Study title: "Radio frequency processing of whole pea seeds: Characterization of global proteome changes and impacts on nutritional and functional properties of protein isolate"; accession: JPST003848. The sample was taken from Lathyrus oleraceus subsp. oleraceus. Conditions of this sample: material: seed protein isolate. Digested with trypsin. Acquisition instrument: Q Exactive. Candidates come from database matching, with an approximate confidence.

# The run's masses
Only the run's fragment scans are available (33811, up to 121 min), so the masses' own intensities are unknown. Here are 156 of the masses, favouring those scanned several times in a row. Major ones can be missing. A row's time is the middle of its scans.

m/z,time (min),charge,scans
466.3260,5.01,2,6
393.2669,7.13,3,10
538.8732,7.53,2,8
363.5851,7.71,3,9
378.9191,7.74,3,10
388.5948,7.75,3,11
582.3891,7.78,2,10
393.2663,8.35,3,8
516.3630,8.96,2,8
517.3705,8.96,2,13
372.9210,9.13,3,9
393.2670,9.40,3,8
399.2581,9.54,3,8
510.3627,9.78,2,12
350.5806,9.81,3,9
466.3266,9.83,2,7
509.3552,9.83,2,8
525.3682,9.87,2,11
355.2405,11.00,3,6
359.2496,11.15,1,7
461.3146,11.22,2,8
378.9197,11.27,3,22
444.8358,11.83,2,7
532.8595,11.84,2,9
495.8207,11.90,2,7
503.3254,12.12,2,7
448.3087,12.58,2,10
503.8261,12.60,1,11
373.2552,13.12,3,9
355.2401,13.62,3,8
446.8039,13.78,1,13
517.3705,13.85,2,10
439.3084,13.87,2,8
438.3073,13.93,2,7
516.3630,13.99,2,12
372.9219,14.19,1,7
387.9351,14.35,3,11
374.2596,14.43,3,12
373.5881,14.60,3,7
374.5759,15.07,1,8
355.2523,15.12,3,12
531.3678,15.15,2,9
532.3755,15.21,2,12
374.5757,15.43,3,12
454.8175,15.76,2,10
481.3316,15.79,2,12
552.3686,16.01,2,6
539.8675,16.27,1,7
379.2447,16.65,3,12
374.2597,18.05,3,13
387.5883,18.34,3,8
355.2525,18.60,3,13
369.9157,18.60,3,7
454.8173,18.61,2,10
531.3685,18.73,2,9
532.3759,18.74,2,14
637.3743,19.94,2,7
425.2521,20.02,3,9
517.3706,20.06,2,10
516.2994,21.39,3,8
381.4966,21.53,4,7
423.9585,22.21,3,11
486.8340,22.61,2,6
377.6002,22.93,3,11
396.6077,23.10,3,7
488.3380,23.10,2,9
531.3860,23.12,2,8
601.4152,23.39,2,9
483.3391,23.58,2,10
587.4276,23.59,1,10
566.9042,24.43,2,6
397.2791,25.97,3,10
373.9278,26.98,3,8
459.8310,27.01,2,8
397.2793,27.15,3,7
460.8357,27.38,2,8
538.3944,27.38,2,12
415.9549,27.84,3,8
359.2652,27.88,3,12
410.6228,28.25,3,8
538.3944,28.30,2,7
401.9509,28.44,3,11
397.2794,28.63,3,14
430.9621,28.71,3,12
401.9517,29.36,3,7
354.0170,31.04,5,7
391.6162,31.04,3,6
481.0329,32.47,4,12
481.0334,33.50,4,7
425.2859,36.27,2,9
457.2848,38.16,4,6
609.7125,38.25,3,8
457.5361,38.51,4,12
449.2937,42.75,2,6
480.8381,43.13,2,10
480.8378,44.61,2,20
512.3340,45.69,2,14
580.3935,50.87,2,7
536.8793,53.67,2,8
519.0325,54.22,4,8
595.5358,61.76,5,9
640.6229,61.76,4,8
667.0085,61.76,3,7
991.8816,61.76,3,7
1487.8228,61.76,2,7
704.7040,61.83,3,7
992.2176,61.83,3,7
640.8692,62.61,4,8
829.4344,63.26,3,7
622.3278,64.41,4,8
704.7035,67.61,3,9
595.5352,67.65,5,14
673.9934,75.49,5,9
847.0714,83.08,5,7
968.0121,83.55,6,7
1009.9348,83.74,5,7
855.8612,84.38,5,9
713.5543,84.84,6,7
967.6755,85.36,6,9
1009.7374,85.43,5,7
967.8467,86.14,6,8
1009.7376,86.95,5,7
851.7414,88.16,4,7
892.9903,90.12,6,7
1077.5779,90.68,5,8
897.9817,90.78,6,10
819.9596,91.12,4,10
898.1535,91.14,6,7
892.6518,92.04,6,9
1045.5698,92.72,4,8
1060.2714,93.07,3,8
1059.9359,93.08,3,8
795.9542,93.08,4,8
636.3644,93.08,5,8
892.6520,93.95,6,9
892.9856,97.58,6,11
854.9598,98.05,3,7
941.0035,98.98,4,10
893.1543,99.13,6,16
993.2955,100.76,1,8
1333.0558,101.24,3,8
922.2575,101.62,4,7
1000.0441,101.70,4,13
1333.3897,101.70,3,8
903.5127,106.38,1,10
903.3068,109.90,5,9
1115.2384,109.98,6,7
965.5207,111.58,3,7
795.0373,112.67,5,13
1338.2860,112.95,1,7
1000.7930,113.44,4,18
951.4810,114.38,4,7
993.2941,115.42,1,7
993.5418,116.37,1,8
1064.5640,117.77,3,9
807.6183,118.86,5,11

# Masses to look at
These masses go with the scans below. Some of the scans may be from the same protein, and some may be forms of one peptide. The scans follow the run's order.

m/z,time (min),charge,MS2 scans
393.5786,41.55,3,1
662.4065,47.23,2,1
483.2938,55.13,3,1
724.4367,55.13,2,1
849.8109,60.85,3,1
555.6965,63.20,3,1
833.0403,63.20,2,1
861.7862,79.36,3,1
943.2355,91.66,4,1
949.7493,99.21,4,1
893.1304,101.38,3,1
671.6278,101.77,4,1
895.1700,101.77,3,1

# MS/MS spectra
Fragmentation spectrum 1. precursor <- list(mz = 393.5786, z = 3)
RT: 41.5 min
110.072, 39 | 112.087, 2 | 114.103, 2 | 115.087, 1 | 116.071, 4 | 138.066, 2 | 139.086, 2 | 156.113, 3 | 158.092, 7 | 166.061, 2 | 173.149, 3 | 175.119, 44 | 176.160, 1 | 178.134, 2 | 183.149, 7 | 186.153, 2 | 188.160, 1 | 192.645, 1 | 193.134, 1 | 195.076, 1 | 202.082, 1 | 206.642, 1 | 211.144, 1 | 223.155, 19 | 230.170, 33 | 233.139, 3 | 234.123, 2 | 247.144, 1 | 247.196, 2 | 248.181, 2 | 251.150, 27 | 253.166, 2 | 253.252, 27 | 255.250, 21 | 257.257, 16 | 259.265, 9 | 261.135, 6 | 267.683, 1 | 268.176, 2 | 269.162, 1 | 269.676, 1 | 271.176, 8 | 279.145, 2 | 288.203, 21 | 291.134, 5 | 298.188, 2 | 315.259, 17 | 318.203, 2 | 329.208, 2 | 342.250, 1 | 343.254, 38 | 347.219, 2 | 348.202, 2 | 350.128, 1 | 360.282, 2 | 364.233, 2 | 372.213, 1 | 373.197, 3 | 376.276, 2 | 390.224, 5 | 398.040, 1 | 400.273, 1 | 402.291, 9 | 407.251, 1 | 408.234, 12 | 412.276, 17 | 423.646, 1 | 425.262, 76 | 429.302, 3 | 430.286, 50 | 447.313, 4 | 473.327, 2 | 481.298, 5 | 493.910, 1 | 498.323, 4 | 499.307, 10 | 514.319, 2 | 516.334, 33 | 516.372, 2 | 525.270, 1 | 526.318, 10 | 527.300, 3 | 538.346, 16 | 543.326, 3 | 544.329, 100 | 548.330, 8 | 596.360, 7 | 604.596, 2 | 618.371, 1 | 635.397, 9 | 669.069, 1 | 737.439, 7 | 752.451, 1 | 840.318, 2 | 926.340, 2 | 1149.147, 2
Rank 1: (tmt)-LSNPLHLR (confidence 99%)
From: GS catalytic domain-containing protein (KIW84_062061, A0A9D4W628)
Annotated peaks: 544.329 -> b3, 425.262 -> y3, 430.286 -> b2, 175.119 -> y1, 110.072 -> imm. H, 343.254 -> b1, 230.170 -> intact tag, 516.334 -> a3, 251.150 -> int(LH), 288.203 -> y2, 223.155 -> int(LH-28), 412.276 -> b2-18, 315.259 -> a1, 538.346 -> y4, 408.234 -> y3-17, 526.318 -> b3-18, 635.397 -> y5, 402.291 -> a2, 271.176 -> y2-17, 158.092 -> y1-17, 183.149 -> int(PL-28), 737.439 -> b5-17, 527.300 -> b3-17, 364.233 -> int(LHL), 318.203 -> y5^2, 348.202 -> int(PLH), 112.087 -> imm. R-17, 618.371 -> y5-17, 269.676 -> y4^2, 407.251 -> y3-18, 211.144 -> int(PL), 202.082 -> int(SN)

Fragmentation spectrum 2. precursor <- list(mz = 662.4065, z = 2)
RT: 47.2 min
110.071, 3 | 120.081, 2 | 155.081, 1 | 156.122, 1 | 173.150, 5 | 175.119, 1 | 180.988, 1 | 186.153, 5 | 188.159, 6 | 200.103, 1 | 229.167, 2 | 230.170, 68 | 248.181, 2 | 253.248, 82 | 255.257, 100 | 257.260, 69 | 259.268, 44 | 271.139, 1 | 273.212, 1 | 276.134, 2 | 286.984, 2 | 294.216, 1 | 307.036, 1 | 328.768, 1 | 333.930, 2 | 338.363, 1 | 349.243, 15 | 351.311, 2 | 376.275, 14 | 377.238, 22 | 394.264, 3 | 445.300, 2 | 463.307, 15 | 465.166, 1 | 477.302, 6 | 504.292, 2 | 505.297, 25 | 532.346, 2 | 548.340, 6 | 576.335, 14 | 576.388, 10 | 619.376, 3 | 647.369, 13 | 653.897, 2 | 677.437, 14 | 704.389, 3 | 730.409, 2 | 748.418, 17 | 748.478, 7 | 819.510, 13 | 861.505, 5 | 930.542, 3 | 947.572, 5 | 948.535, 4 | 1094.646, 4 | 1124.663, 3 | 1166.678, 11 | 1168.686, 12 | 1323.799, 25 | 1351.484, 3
Rank 1: (tmt)-FQAATLSK(tmt) (confidence 99%)
From: Probable UDP-arabinopyranose mutase 1 (UPTG, O04300)
Annotated peaks: 230.170 -> intact tag, 505.297 -> b2, 1323.799 -> prec, 377.238 -> b1, 748.418 -> b5, 463.307 -> y2, 349.243 -> a1, 677.437 -> y4, 576.335 -> b3, 376.275 -> y1, 647.369 -> b4, 819.510 -> y6, 576.388 -> y3, 748.478 -> y5, 548.340 -> a3, 477.302 -> a2, 947.572 -> y7, 861.505 -> b6, 948.535 -> b7, 619.376 -> a4, 730.409 -> b5-18, 120.081 -> imm. F, 653.897 -> prec-17^2, 445.300 -> y2-18, 271.139 -> int(QAA)

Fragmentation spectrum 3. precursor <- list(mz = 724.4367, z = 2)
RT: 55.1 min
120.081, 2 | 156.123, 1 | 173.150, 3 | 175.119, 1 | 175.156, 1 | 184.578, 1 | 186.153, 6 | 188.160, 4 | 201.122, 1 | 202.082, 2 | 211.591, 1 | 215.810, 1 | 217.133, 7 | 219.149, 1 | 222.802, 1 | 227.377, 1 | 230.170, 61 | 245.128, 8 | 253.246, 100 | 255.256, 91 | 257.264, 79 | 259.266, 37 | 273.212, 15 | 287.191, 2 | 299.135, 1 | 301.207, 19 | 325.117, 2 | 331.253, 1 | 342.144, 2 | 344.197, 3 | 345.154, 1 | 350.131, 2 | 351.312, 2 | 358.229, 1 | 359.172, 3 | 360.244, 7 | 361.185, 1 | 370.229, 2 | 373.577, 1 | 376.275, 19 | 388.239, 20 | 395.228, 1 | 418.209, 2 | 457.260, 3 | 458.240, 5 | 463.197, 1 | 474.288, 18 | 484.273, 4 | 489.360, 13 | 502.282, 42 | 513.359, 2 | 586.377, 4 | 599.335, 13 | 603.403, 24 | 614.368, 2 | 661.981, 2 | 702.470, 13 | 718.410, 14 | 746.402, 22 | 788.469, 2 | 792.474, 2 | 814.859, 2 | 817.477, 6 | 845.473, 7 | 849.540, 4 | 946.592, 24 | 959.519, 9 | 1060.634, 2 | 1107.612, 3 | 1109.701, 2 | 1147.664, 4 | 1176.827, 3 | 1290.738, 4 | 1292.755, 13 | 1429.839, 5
Rank 1: (tmt)-ASNPFVNLK(tmt) (confidence 99%)
From: Probable UDP-arabinopyranose mutase 1 (UPTG, O04300)
Annotated peaks: 230.170 -> intact tag, 502.282 -> b3, 603.403 -> y3, 946.592 -> y6, 746.402 -> b5, 388.239 -> b2, 376.275 -> y1, 301.207 -> b1, 474.288 -> a3, 273.212 -> a1, 718.410 -> a5, 489.360 -> y2, 599.335 -> b4, 702.470 -> y4, 959.519 -> b7, 845.473 -> b6, 360.244 -> a2, 817.477 -> a6, 458.240 -> int(NPFV), 586.377 -> y3-17, 849.540 -> y5, 1147.664 -> y8, 484.273 -> b3-18, 344.197 -> int(PFV), 359.172 -> int(NPF), 1060.634 -> y7, 370.229 -> b2-18, 120.081 -> imm. F, 361.185 -> int(FVN), 299.135 -> int(SNP)

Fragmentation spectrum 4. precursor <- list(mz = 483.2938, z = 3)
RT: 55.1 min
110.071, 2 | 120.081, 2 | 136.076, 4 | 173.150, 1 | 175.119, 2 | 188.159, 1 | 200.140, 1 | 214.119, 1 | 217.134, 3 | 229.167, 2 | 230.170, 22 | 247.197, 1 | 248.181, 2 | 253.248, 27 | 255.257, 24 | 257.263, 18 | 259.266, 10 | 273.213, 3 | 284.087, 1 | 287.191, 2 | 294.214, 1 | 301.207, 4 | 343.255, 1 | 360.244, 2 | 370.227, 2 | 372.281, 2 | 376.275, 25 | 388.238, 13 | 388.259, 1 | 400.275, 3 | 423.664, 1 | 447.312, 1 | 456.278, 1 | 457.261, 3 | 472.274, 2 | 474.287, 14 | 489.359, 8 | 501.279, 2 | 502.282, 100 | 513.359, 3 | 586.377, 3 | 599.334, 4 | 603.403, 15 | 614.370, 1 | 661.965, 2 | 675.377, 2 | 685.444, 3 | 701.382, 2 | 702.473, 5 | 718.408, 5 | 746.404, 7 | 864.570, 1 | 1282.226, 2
The same neutral mass as scan 3, at another charge and at about the same time. Shared peaks include scan 3's b2, b3, b4, b5, y1, y2, y3 and y4.
Rank 1: (tmt)-ASNPFVNLK(tmt) (confidence 99%)
From: Probable UDP-arabinopyranose mutase 1 (UPTG, O04300)
Annotated peaks: 502.282 -> b3, 376.275 -> y1, 230.170 -> intact tag, 603.403 -> y3, 474.287 -> a3, 388.238 -> b2, 489.359 -> y2, 746.404 -> b5, 718.408 -> a5, 702.473 -> y4, 301.207 -> b1, 599.334 -> b4, 685.444 -> y4-17, 273.213 -> a1, 586.377 -> y3-17, 370.227 -> b2-18, 120.081 -> imm. F, 360.244 -> a2, 214.119 -> int(VN)

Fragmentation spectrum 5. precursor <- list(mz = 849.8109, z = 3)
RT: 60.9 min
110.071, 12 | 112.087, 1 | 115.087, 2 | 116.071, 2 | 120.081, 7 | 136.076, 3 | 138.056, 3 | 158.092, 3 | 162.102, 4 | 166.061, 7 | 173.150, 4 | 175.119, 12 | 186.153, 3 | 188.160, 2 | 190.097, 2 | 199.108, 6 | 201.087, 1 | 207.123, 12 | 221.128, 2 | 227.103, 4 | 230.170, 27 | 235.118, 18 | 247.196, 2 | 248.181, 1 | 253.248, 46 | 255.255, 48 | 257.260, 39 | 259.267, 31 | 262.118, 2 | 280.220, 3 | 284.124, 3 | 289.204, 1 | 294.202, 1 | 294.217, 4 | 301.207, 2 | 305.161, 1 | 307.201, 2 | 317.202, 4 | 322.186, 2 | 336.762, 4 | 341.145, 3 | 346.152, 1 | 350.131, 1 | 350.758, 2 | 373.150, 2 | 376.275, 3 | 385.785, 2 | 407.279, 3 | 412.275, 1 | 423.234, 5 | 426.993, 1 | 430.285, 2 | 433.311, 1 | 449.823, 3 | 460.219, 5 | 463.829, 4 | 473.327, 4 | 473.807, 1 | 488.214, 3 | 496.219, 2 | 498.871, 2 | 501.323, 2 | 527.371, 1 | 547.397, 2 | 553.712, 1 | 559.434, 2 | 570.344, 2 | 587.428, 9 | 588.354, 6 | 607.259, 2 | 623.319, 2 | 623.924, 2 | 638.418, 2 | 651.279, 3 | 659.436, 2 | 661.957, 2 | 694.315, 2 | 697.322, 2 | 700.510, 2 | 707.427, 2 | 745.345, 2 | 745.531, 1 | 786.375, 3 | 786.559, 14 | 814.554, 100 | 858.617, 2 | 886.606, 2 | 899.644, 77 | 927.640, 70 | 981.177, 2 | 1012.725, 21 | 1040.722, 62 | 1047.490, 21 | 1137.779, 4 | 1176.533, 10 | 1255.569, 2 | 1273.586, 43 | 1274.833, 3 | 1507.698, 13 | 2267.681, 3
Rank 1: (tmt)-K(tmt)LNLLPHPEGGFYAETFR (confidence 99%)
From: DUF985 domain-containing protein (KIW84_040664, A0A9D4X603)
Annotated peaks: 814.554 -> b3, 899.644 -> a4, 927.640 -> b4, 1040.722 -> b5, 1273.586 -> y11, 230.170 -> intact tag, 1012.725 -> a5, 1047.490 -> y9, 235.118 -> int(PH), 786.559 -> a3, 1507.698 -> y13, 110.071 -> imm. H, 207.123 -> int(PH-28), 175.119 -> y1, 1176.533 -> y10, 587.428 -> b1, 120.081 -> imm. F, 199.108 -> int(PE-28), 423.234 -> y3, 227.103 -> int(PE), 1137.779 -> b6, 294.217 -> b1^2, 284.124 -> int(PEG), 158.092 -> y1-17, 341.145 -> int(PEGG), 488.214 -> int(PEGGF), 786.375 -> y6, 136.076 -> imm. Y, 1274.833 -> b7, 651.279 -> int(PEGGFY), 559.434 -> a1, 322.186 -> y2, 350.758 -> b2^2, 623.319 -> y5, 1255.569 -> y11-18, 262.118 -> int(GGF), 745.345 -> y13-18^2, 700.510 -> b2, 201.087 -> int(AE), 305.161 -> y2-17, 112.087 -> imm. R-17

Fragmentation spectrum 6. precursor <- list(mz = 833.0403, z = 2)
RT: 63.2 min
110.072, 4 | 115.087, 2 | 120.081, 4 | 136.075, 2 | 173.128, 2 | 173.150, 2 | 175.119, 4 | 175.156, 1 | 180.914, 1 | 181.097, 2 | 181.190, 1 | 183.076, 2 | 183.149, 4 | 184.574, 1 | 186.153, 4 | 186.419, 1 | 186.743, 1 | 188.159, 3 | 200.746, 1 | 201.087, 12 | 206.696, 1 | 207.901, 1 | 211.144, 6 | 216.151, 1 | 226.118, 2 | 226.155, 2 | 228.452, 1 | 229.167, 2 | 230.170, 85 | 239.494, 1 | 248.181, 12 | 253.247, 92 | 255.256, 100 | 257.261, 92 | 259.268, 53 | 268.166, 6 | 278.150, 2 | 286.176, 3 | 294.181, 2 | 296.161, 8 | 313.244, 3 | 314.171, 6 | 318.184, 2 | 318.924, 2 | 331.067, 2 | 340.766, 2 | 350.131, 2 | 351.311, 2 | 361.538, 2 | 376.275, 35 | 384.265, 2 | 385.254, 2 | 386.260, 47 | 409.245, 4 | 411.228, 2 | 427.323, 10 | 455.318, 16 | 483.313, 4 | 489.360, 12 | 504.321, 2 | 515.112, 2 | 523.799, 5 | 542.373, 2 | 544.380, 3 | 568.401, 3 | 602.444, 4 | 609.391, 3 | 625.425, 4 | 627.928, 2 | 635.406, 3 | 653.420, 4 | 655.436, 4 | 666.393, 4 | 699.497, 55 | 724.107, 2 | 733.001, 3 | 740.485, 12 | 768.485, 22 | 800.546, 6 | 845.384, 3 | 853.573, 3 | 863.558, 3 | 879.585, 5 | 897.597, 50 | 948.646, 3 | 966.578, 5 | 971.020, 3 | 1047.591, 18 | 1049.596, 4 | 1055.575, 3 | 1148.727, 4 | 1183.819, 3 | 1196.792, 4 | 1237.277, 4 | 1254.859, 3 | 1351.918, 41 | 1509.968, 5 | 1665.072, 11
Rank 1: (ac)-ASLPK(tmt)PTPLLK(tmt) (confidence 99%)
From: Probable UDP-arabinopyranose mutase 1 (UPTG, O04300)
Annotated peaks: 230.170 -> intact tag, 699.497 -> y4, 897.597 -> y6, 1351.918 -> y8, 376.275 -> y1, 768.485 -> b5, 489.360 -> y2, 740.485 -> a5, 201.087 -> b2, 1665.072 -> prec, 296.161 -> b3-18, 800.546 -> y5, 314.171 -> b3, 879.585 -> y6-18, 966.578 -> b7, 655.436 -> int(SLPK(tmt)), 409.245 -> int(PTPL), 653.420 -> int(PK(tmt)PT), 602.444 -> y3, 1254.859 -> y7, 568.401 -> int(LPK(tmt)), 863.558 -> int(PK(tmt)PTPL), 733.001 -> y9^2, 286.176 -> a3, 627.928 -> y7^2, 411.228 -> b4, 183.076 -> b2-18

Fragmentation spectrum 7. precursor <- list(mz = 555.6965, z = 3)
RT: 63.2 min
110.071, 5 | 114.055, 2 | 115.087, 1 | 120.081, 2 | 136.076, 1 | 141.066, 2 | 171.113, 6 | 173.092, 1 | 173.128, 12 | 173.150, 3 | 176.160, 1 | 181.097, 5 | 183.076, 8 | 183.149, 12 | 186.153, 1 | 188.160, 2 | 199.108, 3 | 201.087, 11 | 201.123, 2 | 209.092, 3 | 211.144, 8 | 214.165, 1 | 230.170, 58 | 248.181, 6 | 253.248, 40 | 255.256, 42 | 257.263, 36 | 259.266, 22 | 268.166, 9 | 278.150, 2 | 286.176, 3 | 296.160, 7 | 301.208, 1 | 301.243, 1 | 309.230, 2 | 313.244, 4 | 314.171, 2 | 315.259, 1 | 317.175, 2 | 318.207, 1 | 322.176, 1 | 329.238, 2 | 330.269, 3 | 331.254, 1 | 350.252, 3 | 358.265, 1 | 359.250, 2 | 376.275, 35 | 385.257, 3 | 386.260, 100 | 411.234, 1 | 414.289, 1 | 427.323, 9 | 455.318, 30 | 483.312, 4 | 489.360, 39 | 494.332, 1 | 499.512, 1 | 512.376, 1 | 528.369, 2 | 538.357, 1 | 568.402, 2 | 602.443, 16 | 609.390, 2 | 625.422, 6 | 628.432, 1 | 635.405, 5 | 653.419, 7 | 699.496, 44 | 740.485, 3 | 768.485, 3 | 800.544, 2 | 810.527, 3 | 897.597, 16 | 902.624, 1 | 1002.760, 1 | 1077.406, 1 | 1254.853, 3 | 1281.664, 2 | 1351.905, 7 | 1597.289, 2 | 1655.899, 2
The same neutral mass as scan 6, in a different charge state and at about the same time. The peaks in common include scan 6's y1, y2, y3, y4, y5, y6, y7 and y8.
Rank 1: (ac)-ASLPK(tmt)PTPLLK(tmt) (confidence 99%)
From: Probable UDP-arabinopyranose mutase 1 (UPTG, O04300)
Annotated peaks: 230.170 -> intact tag, 699.496 -> y4, 489.360 -> y2, 376.275 -> y1, 897.597 -> y6, 602.443 -> y3, 201.087 -> b2, 183.076 -> b2-18, 1351.905 -> y8, 296.160 -> b3-18, 653.419 -> int(PK(tmt)PT), 1254.853 -> y7, 740.485 -> a5, 768.485 -> b5, 350.252 -> y4^2, 286.176 -> a3, 568.402 -> int(LPK(tmt)), 314.171 -> b3, 114.055 -> b1, 800.544 -> y5, 359.250 -> y1-17, 173.092 -> a2, 358.265 -> y1-18

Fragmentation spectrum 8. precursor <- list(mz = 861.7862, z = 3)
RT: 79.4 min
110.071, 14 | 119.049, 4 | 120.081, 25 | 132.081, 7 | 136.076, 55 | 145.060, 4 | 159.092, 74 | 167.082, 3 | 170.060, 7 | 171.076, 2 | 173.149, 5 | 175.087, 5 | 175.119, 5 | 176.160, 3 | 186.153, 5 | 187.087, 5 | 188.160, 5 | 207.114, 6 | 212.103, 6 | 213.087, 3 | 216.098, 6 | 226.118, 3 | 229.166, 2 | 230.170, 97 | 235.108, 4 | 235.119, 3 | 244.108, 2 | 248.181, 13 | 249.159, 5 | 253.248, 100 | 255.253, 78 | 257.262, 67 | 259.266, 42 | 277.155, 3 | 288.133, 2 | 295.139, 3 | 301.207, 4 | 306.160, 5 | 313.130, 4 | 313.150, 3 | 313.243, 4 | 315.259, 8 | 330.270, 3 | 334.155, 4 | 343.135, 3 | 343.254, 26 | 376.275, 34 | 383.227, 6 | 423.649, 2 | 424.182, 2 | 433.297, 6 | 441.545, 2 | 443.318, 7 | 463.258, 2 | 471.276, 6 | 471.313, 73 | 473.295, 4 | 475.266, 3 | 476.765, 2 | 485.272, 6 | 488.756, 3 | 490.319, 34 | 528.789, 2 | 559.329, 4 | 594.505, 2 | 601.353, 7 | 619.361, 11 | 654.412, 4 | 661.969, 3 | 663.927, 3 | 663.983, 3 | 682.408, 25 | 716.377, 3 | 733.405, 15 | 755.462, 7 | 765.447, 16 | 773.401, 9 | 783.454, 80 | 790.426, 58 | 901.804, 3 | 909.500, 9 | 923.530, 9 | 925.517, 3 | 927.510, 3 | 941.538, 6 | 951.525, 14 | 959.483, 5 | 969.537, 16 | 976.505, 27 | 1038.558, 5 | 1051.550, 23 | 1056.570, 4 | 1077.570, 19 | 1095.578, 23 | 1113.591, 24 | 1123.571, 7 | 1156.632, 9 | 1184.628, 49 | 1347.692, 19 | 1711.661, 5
Rank 1: (tmt)-LQPNTWSGAYLFWGNENK(tmt) (confidence 99%)
From: GS catalytic domain-containing protein (KIW84_062061, A0A9D4W628)
Annotated peaks: 230.170 -> intact tag, 783.454 -> b5, 159.092 -> imm. W, 471.313 -> b2, 790.426 -> y5, 136.076 -> imm. Y, 1184.628 -> b9, 490.319 -> y2, 376.275 -> y1, 976.505 -> y6, 343.254 -> b1, 682.408 -> b4, 120.081 -> imm. F, 1113.591 -> b8, 1095.578 -> b8-18, 1347.692 -> b10, 765.447 -> b5-18, 969.537 -> b6, 733.405 -> y4, 951.525 -> b6-18, 619.361 -> y3, 1156.632 -> a9, 773.401 -> y5-17, 315.259 -> a1, 443.318 -> a2, 1123.571 -> y7, 755.462 -> a5, 601.353 -> y3-18, 216.098 -> int(NT), 212.103 -> int(PN), 941.538 -> a6, 207.114 -> int(AY-28), 959.483 -> y6-17, 249.159 -> int(YL-28), 306.160 -> int(FW-28), 1038.558 -> b7-18, 334.155 -> int(FW), 473.295 -> y2-17, 235.108 -> int(AY), 654.412 -> a4, 145.060 -> int(SG), 1056.570 -> b7, 716.377 -> y4-17, 313.150 -> int(PNT), 277.155 -> int(YL), 226.118 -> int(QP), 295.139 -> int(PNT-18), 488.756 -> y6^2, 244.108 -> int(WG), 288.133 -> int(TW)

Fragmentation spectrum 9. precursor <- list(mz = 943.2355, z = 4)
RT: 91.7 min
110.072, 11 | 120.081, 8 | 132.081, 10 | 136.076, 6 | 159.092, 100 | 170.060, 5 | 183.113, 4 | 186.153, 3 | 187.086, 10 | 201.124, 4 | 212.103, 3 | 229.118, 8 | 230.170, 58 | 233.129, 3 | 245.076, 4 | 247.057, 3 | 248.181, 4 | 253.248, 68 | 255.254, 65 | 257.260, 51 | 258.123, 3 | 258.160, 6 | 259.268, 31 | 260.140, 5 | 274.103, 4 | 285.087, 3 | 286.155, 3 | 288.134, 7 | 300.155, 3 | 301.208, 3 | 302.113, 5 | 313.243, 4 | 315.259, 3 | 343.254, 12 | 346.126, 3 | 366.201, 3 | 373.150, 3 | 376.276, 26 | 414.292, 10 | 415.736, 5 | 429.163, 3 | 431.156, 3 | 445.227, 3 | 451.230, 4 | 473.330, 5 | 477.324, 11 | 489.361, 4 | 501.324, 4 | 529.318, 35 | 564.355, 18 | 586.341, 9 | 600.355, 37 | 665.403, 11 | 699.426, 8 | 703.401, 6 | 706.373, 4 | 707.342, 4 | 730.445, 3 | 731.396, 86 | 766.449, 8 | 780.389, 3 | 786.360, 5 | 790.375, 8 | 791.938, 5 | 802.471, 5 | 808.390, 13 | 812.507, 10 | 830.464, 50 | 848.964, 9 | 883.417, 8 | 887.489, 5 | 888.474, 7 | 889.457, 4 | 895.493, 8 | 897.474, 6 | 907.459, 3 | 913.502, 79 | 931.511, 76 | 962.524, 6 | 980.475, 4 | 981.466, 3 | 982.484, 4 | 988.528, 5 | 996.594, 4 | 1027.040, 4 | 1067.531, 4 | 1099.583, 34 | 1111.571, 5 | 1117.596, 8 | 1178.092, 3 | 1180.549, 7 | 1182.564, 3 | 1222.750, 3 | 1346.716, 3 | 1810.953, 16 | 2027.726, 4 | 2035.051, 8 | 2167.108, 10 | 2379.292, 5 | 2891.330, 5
Rank 1: (tmt)-LADAMVTWVEAWDEINNNK(tmt)SEETTSTK(tmt) (confidence 99%)
From: Probable UDP-arabinopyranose mutase 1 (UPTG, O04300)
Annotated peaks: 159.092 -> imm. W, 731.396 -> b5, 913.502 -> b7-18, 931.511 -> b7, 230.170 -> intact tag, 830.464 -> b6, 600.355 -> b4, 529.318 -> b3, 1099.583 -> b8-18, 376.276 -> y1, 564.355 -> y3, 1810.953 -> y12, 343.254 -> b1, 665.403 -> y4, 477.324 -> y2, 414.292 -> b2, 848.964 -> y11^2, 766.449 -> y5, 1117.596 -> b8, 895.493 -> y6, 229.118 -> int(VE), 288.134 -> int(TW), 703.401 -> a5, 962.524 -> y13^2, 258.160 -> int(WV-28), 897.474 -> y12-17^2, 260.140 -> int(TW-28), 1111.571 -> y8, 791.938 -> y10^2, 802.471 -> a6, 302.113 -> int(WD), 201.124 -> int(VT), 245.076 -> int(DE), 183.113 -> int(VT-18), 501.324 -> a3, 1027.040 -> y14^2, 315.259 -> a1, 286.155 -> int(WV), 373.150 -> int(AWD), 300.155 -> int(VEA), 346.126 -> int(SEE), 431.156 -> int(WDE), 258.123 -> int(AW)
Likely interfering peptide: (tmt)-LQDILPSIIHQLGPDNLENLK(tmt) (3+, m/z 943.55): 489.361 -> y2, 586.341 -> b3, 699.426 -> b4, 812.507 -> b5, 996.594 -> b7

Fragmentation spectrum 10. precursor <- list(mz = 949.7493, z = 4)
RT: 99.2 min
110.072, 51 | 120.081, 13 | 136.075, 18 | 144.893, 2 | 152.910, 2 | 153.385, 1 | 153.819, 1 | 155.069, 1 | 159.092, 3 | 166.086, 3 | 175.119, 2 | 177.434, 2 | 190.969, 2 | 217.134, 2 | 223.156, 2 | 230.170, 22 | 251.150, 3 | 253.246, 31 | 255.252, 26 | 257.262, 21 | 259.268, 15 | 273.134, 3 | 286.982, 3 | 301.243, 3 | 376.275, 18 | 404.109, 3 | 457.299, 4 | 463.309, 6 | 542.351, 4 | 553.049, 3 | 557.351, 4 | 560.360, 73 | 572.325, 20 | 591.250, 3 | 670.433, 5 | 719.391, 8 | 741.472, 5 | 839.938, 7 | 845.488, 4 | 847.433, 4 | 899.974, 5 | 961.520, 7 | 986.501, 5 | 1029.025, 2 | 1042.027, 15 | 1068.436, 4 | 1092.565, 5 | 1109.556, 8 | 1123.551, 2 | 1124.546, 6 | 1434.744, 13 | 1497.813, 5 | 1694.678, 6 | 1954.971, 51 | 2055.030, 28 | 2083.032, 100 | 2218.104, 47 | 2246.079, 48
Rank 1: (tmt)-NLDFLEMWRPFFEQYHLIIVQDGDPSK(tmt) (confidence 99%)
From: Probable UDP-arabinopyranose mutase 1 (UPTG, O04300)
Annotated peaks: 2083.032 -> b14, 560.360 -> y3, 110.072 -> imm. H, 1954.971 -> b13, 2246.079 -> b15, 2218.104 -> a15, 2055.030 -> a14, 230.170 -> intact tag, 572.325 -> b3, 136.075 -> imm. Y, 376.275 -> y1, 1042.027 -> b14^2, 120.081 -> imm. F, 1434.744 -> b9, 719.391 -> b4, 961.520 -> b6, 839.938 -> b11^2, 463.309 -> y2, 1092.565 -> b7, 457.299 -> b2, 847.433 -> y6, 542.351 -> y3-18, 159.092 -> imm. W, 251.150 -> int(HL), 223.156 -> y2-18^2, 1123.551 -> b15^2

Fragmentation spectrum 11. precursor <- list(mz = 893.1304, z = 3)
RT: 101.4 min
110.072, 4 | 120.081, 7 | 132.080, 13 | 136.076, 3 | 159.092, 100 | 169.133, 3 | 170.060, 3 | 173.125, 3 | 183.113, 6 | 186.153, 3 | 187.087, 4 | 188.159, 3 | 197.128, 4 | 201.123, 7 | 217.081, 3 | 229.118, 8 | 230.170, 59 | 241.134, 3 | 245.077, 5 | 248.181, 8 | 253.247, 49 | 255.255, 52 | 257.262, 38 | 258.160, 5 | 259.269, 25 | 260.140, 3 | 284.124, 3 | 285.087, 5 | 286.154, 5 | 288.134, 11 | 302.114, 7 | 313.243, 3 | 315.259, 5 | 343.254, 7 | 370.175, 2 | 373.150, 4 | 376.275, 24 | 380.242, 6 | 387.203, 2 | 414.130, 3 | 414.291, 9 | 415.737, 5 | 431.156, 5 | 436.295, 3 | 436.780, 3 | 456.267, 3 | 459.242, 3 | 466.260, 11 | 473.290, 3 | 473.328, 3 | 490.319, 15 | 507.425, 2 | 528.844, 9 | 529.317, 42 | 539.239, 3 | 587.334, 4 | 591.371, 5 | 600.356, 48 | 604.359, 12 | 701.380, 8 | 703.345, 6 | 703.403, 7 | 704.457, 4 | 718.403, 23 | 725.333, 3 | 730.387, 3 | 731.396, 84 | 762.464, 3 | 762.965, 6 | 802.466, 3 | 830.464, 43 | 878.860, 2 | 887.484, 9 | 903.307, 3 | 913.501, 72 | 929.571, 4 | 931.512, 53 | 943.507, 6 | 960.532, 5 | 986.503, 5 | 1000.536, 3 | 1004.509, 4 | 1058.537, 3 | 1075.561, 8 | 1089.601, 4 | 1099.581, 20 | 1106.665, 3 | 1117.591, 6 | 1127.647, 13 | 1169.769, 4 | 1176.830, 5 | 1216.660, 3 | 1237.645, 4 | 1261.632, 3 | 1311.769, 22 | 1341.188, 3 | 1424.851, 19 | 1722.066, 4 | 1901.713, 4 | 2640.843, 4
Relative to scan 9, the neutral mass is about 1092.54 Da lighter. The peaks in common include that scan's b2, b3, b4, b5, b6, b7, b8 and y1. Moved by the same mass: scan 9's y12 to 718.403 (y4 here).
Rank 1: (tmt)-LADAMVTWVEAWDEINNNK(tmt) (confidence 99%)
From: Probable UDP-arabinopyranose mutase 1 (UPTG, O04300)
Annotated peaks: 159.092 -> imm. W, 731.396 -> b5, 913.501 -> b7-18, 230.170 -> intact tag, 931.512 -> b7, 600.356 -> b4, 830.464 -> b6, 529.317 -> b3, 376.275 -> y1, 718.403 -> y4, 1099.581 -> b8-18, 490.319 -> y2, 604.359 -> y3, 288.134 -> int(TW), 414.291 -> b2, 1075.561 -> y7, 701.380 -> y4-17, 229.118 -> int(VE), 703.403 -> a5, 201.123 -> int(VT), 343.254 -> b1, 302.114 -> int(WD), 1117.591 -> b8, 183.113 -> int(VT-18), 943.507 -> y6-17, 960.532 -> y6, 258.160 -> int(WV-28), 431.156 -> int(WDE), 315.259 -> a1, 286.154 -> int(WV), 245.077 -> int(DE), 373.150 -> int(AWD), 587.334 -> y3-17, 1089.601 -> a8, 1216.660 -> b9, 802.466 -> a6, 1261.632 -> y8, 473.290 -> y2-17, 1058.537 -> y7-17, 260.140 -> int(TW-28), 217.081 -> int(DE-28), 387.203 -> int(VTW)

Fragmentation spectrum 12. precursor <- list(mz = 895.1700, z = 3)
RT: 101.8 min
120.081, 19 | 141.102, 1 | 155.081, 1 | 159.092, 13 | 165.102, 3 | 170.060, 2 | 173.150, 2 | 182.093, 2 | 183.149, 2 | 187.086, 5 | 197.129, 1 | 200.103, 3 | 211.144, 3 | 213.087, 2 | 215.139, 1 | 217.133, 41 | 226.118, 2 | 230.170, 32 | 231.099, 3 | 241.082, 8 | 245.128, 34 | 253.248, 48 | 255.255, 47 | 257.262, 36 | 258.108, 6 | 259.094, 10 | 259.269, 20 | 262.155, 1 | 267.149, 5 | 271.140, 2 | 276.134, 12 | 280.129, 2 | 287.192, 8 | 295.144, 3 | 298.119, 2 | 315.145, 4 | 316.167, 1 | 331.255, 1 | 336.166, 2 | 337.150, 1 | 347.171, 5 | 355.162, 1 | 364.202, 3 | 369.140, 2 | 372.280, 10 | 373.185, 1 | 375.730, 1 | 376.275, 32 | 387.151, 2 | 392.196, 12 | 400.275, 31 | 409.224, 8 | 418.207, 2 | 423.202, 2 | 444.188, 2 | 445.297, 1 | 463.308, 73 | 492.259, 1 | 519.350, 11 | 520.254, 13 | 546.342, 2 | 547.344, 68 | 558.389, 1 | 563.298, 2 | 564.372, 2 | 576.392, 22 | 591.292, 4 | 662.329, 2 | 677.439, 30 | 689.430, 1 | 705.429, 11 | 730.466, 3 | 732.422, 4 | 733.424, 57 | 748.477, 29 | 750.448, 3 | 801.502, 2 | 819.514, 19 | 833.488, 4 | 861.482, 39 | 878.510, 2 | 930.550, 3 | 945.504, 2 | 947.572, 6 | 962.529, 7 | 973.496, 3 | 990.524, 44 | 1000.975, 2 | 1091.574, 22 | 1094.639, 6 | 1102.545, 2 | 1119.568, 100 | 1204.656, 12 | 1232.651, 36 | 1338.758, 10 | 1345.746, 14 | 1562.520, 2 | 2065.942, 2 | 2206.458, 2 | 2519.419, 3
Relative to scan 2, the neutral mass is about 1359.69 Da heavier. The peaks in common include scan 2's y1, y2, y3, y4, y5, y6 and y7.
Rank 1: (tmt)-GIFWQEEIIPFFQAATLSK(tmt) (confidence 99%)
From: Probable UDP-arabinopyranose mutase 1 (UPTG, O04300)
Annotated peaks: 1119.568 -> b7, 463.308 -> y2, 547.344 -> b3, 733.424 -> b4, 990.524 -> b6, 217.133 -> int(PF-28), 861.482 -> b5, 1232.651 -> b8, 245.128 -> int(PF), 230.170 -> intact tag, 376.275 -> y1, 400.275 -> b2, 677.439 -> y4, 748.477 -> y5, 1091.574 -> a7, 576.392 -> y3, 120.081 -> imm. F, 819.514 -> y6, 1345.746 -> b9, 520.254 -> int(PFFQ), 159.092 -> imm. W, 1204.656 -> a8, 392.196 -> int(PFF), 276.134 -> int(FQ), 705.429 -> a4, 519.350 -> a3, 1338.758 -> y10, 372.280 -> a2, 259.094 -> int(EE), 241.082 -> int(EE-18), 287.192 -> b1, 962.529 -> a6, 258.108 -> int(QE), 947.572 -> y7, 1094.639 -> y8, 347.171 -> int(FQA), 267.149 -> int(FF-28), 833.488 -> a5, 591.292 -> int(PFFQA), 315.145 -> int(WQ), 200.103 -> int(QA), 295.144 -> int(FF), 730.466 -> y5-18, 930.550 -> y7-17, 973.496 -> b6-17, 231.099 -> int(EE-28), 211.144 -> int(IP), 423.202 -> int(FFQ), 801.502 -> y6-18, 183.149 -> int(IP-28), 662.329 -> int(PFFQAA), 271.140 -> int(QAA), 1102.545 -> b7-17, 387.151 -> int(QEE), 369.140 -> int(QEE-18), 444.188 -> int(WQE), 418.207 -> int(FQAA), 197.129 -> int(TL-18), 445.297 -> y2-18, 215.139 -> int(TL)

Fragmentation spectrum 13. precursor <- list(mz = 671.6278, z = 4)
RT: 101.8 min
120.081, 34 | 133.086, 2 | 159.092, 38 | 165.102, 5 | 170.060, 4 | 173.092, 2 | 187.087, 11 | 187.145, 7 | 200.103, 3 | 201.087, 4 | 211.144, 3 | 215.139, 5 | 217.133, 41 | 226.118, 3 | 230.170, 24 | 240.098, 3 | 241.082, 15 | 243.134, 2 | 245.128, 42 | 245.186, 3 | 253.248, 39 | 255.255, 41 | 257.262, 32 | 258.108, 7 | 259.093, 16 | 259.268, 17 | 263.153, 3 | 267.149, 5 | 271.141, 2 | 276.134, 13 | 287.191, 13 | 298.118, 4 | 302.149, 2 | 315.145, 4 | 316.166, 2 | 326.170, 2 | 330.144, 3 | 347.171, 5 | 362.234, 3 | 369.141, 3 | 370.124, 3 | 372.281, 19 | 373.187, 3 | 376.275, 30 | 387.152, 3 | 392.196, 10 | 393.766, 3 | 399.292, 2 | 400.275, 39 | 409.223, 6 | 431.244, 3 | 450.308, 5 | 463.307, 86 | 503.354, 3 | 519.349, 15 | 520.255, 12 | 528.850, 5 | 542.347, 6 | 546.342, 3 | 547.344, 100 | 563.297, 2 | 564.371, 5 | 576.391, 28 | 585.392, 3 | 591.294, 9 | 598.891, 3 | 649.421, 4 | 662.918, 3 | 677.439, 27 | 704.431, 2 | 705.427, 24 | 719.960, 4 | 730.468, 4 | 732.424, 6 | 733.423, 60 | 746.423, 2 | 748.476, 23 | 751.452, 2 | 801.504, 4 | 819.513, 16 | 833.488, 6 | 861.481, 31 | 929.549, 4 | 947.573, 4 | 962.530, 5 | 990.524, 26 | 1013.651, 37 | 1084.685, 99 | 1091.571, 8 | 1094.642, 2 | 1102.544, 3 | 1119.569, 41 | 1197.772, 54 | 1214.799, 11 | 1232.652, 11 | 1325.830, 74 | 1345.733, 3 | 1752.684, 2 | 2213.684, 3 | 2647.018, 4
Same neutral mass as scan 12, at another charge and at about the same time. Shared peaks include scan 12's y1, y2, y3, y4, y5, y6, y7 and y8.
Rank 1: (tmt)-GIFWQEEIIPFFQAATLSK(tmt) (confidence 99%)
From: Probable UDP-arabinopyranose mutase 1 (UPTG, O04300)
Annotated peaks: 547.344 -> b3, 463.307 -> y2, 733.423 -> b4, 245.128 -> int(PF), 217.133 -> int(PF-28), 1119.569 -> b7, 400.275 -> b2, 159.092 -> imm. W, 120.081 -> imm. F, 861.481 -> b5, 376.275 -> y1, 576.391 -> y3, 677.439 -> y4, 990.524 -> b6, 230.170 -> intact tag, 705.427 -> a4, 748.476 -> y5, 372.281 -> a2, 259.093 -> int(EE), 819.513 -> y6, 241.082 -> int(EE-18), 519.349 -> a3, 287.191 -> b1, 276.134 -> int(FQ), 520.255 -> int(PFFQ), 1232.652 -> b8, 392.196 -> int(PFF), 591.294 -> int(PFFQA), 1091.571 -> a7, 187.145 -> int(TL-28), 258.108 -> int(QE), 833.488 -> a5, 962.530 -> a6, 215.139 -> int(TL), 347.171 -> int(FQA), 801.504 -> y6-18, 315.145 -> int(WQ), 730.468 -> y5-18, 947.573 -> y7, 211.144 -> int(IP), 369.141 -> int(QEE-18), 240.098 -> int(QE-18), 200.103 -> int(QA), 387.152 -> int(QEE), 1345.733 -> b9, 1102.544 -> b7-17, 271.141 -> int(QAA), 243.134 -> int(EI), 1094.642 -> y8, 173.092 -> int(AT)
Likely interfering peptide: (tmt)-K(tmt)GAALNAIQIAEMLL (3+, m/z 672.08): 245.186 -> y2, 1013.651 -> b6, 1084.685 -> b7, 1197.772 -> b8, 1325.830 -> b9

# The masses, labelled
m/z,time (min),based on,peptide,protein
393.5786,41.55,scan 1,(tmt)-LSNPLHLR,GS catalytic domain-containing protein (A0A9D4W628)
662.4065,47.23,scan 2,(tmt)-FQAATLSK(tmt),UPTG
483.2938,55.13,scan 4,(tmt)-ASNPFVNLK(tmt),UPTG
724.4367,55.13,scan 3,(tmt)-ASNPFVNLK(tmt),UPTG
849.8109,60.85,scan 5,(tmt)-K(tmt)LNLLPHPEGGFYAETFR,DUF985 domain-containing protein (A0A9D4X603)
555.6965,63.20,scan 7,(ac)-ASLPK(tmt)PTPLLK(tmt),UPTG
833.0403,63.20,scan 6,(ac)-ASLPK(tmt)PTPLLK(tmt),UPTG
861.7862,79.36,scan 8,(tmt)-LQPNTWSGAYLFWGNENK(tmt),GS catalytic domain-containing protein (A0A9D4W628)
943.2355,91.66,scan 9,(tmt)-LADAMVTWVEAWDEINNNK(tmt)SEETTSTK(tmt),UPTG
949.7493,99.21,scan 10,(tmt)-NLDFLEMWRPFFEQYHLIIVQDGDPSK(tmt),UPTG
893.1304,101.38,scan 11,(tmt)-LADAMVTWVEAWDEINNNK(tmt),UPTG
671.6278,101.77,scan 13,(tmt)-GIFWQEEIIPFFQAATLSK(tmt),UPTG
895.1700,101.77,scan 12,(tmt)-GIFWQEEIIPFFQAATLSK(tmt),UPTG

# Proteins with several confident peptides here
- Scans 1 and 8: 2 peptides of GS catalytic domain-containing protein (KIW84_062061, A0A9D4W628). These scans cover residues 253-260 and 705-722 of its 844 residues.
- Scans 2, 3, 4, 6, 7, 9, 10, 11, 12 and 13: 7 peptides of Probable UDP-arabinopyranose mutase 1 (UPTG, O04300). These scans cover residues 2-12, 24-50, 269-277, 282-300 and 330-356 of its 364 residues.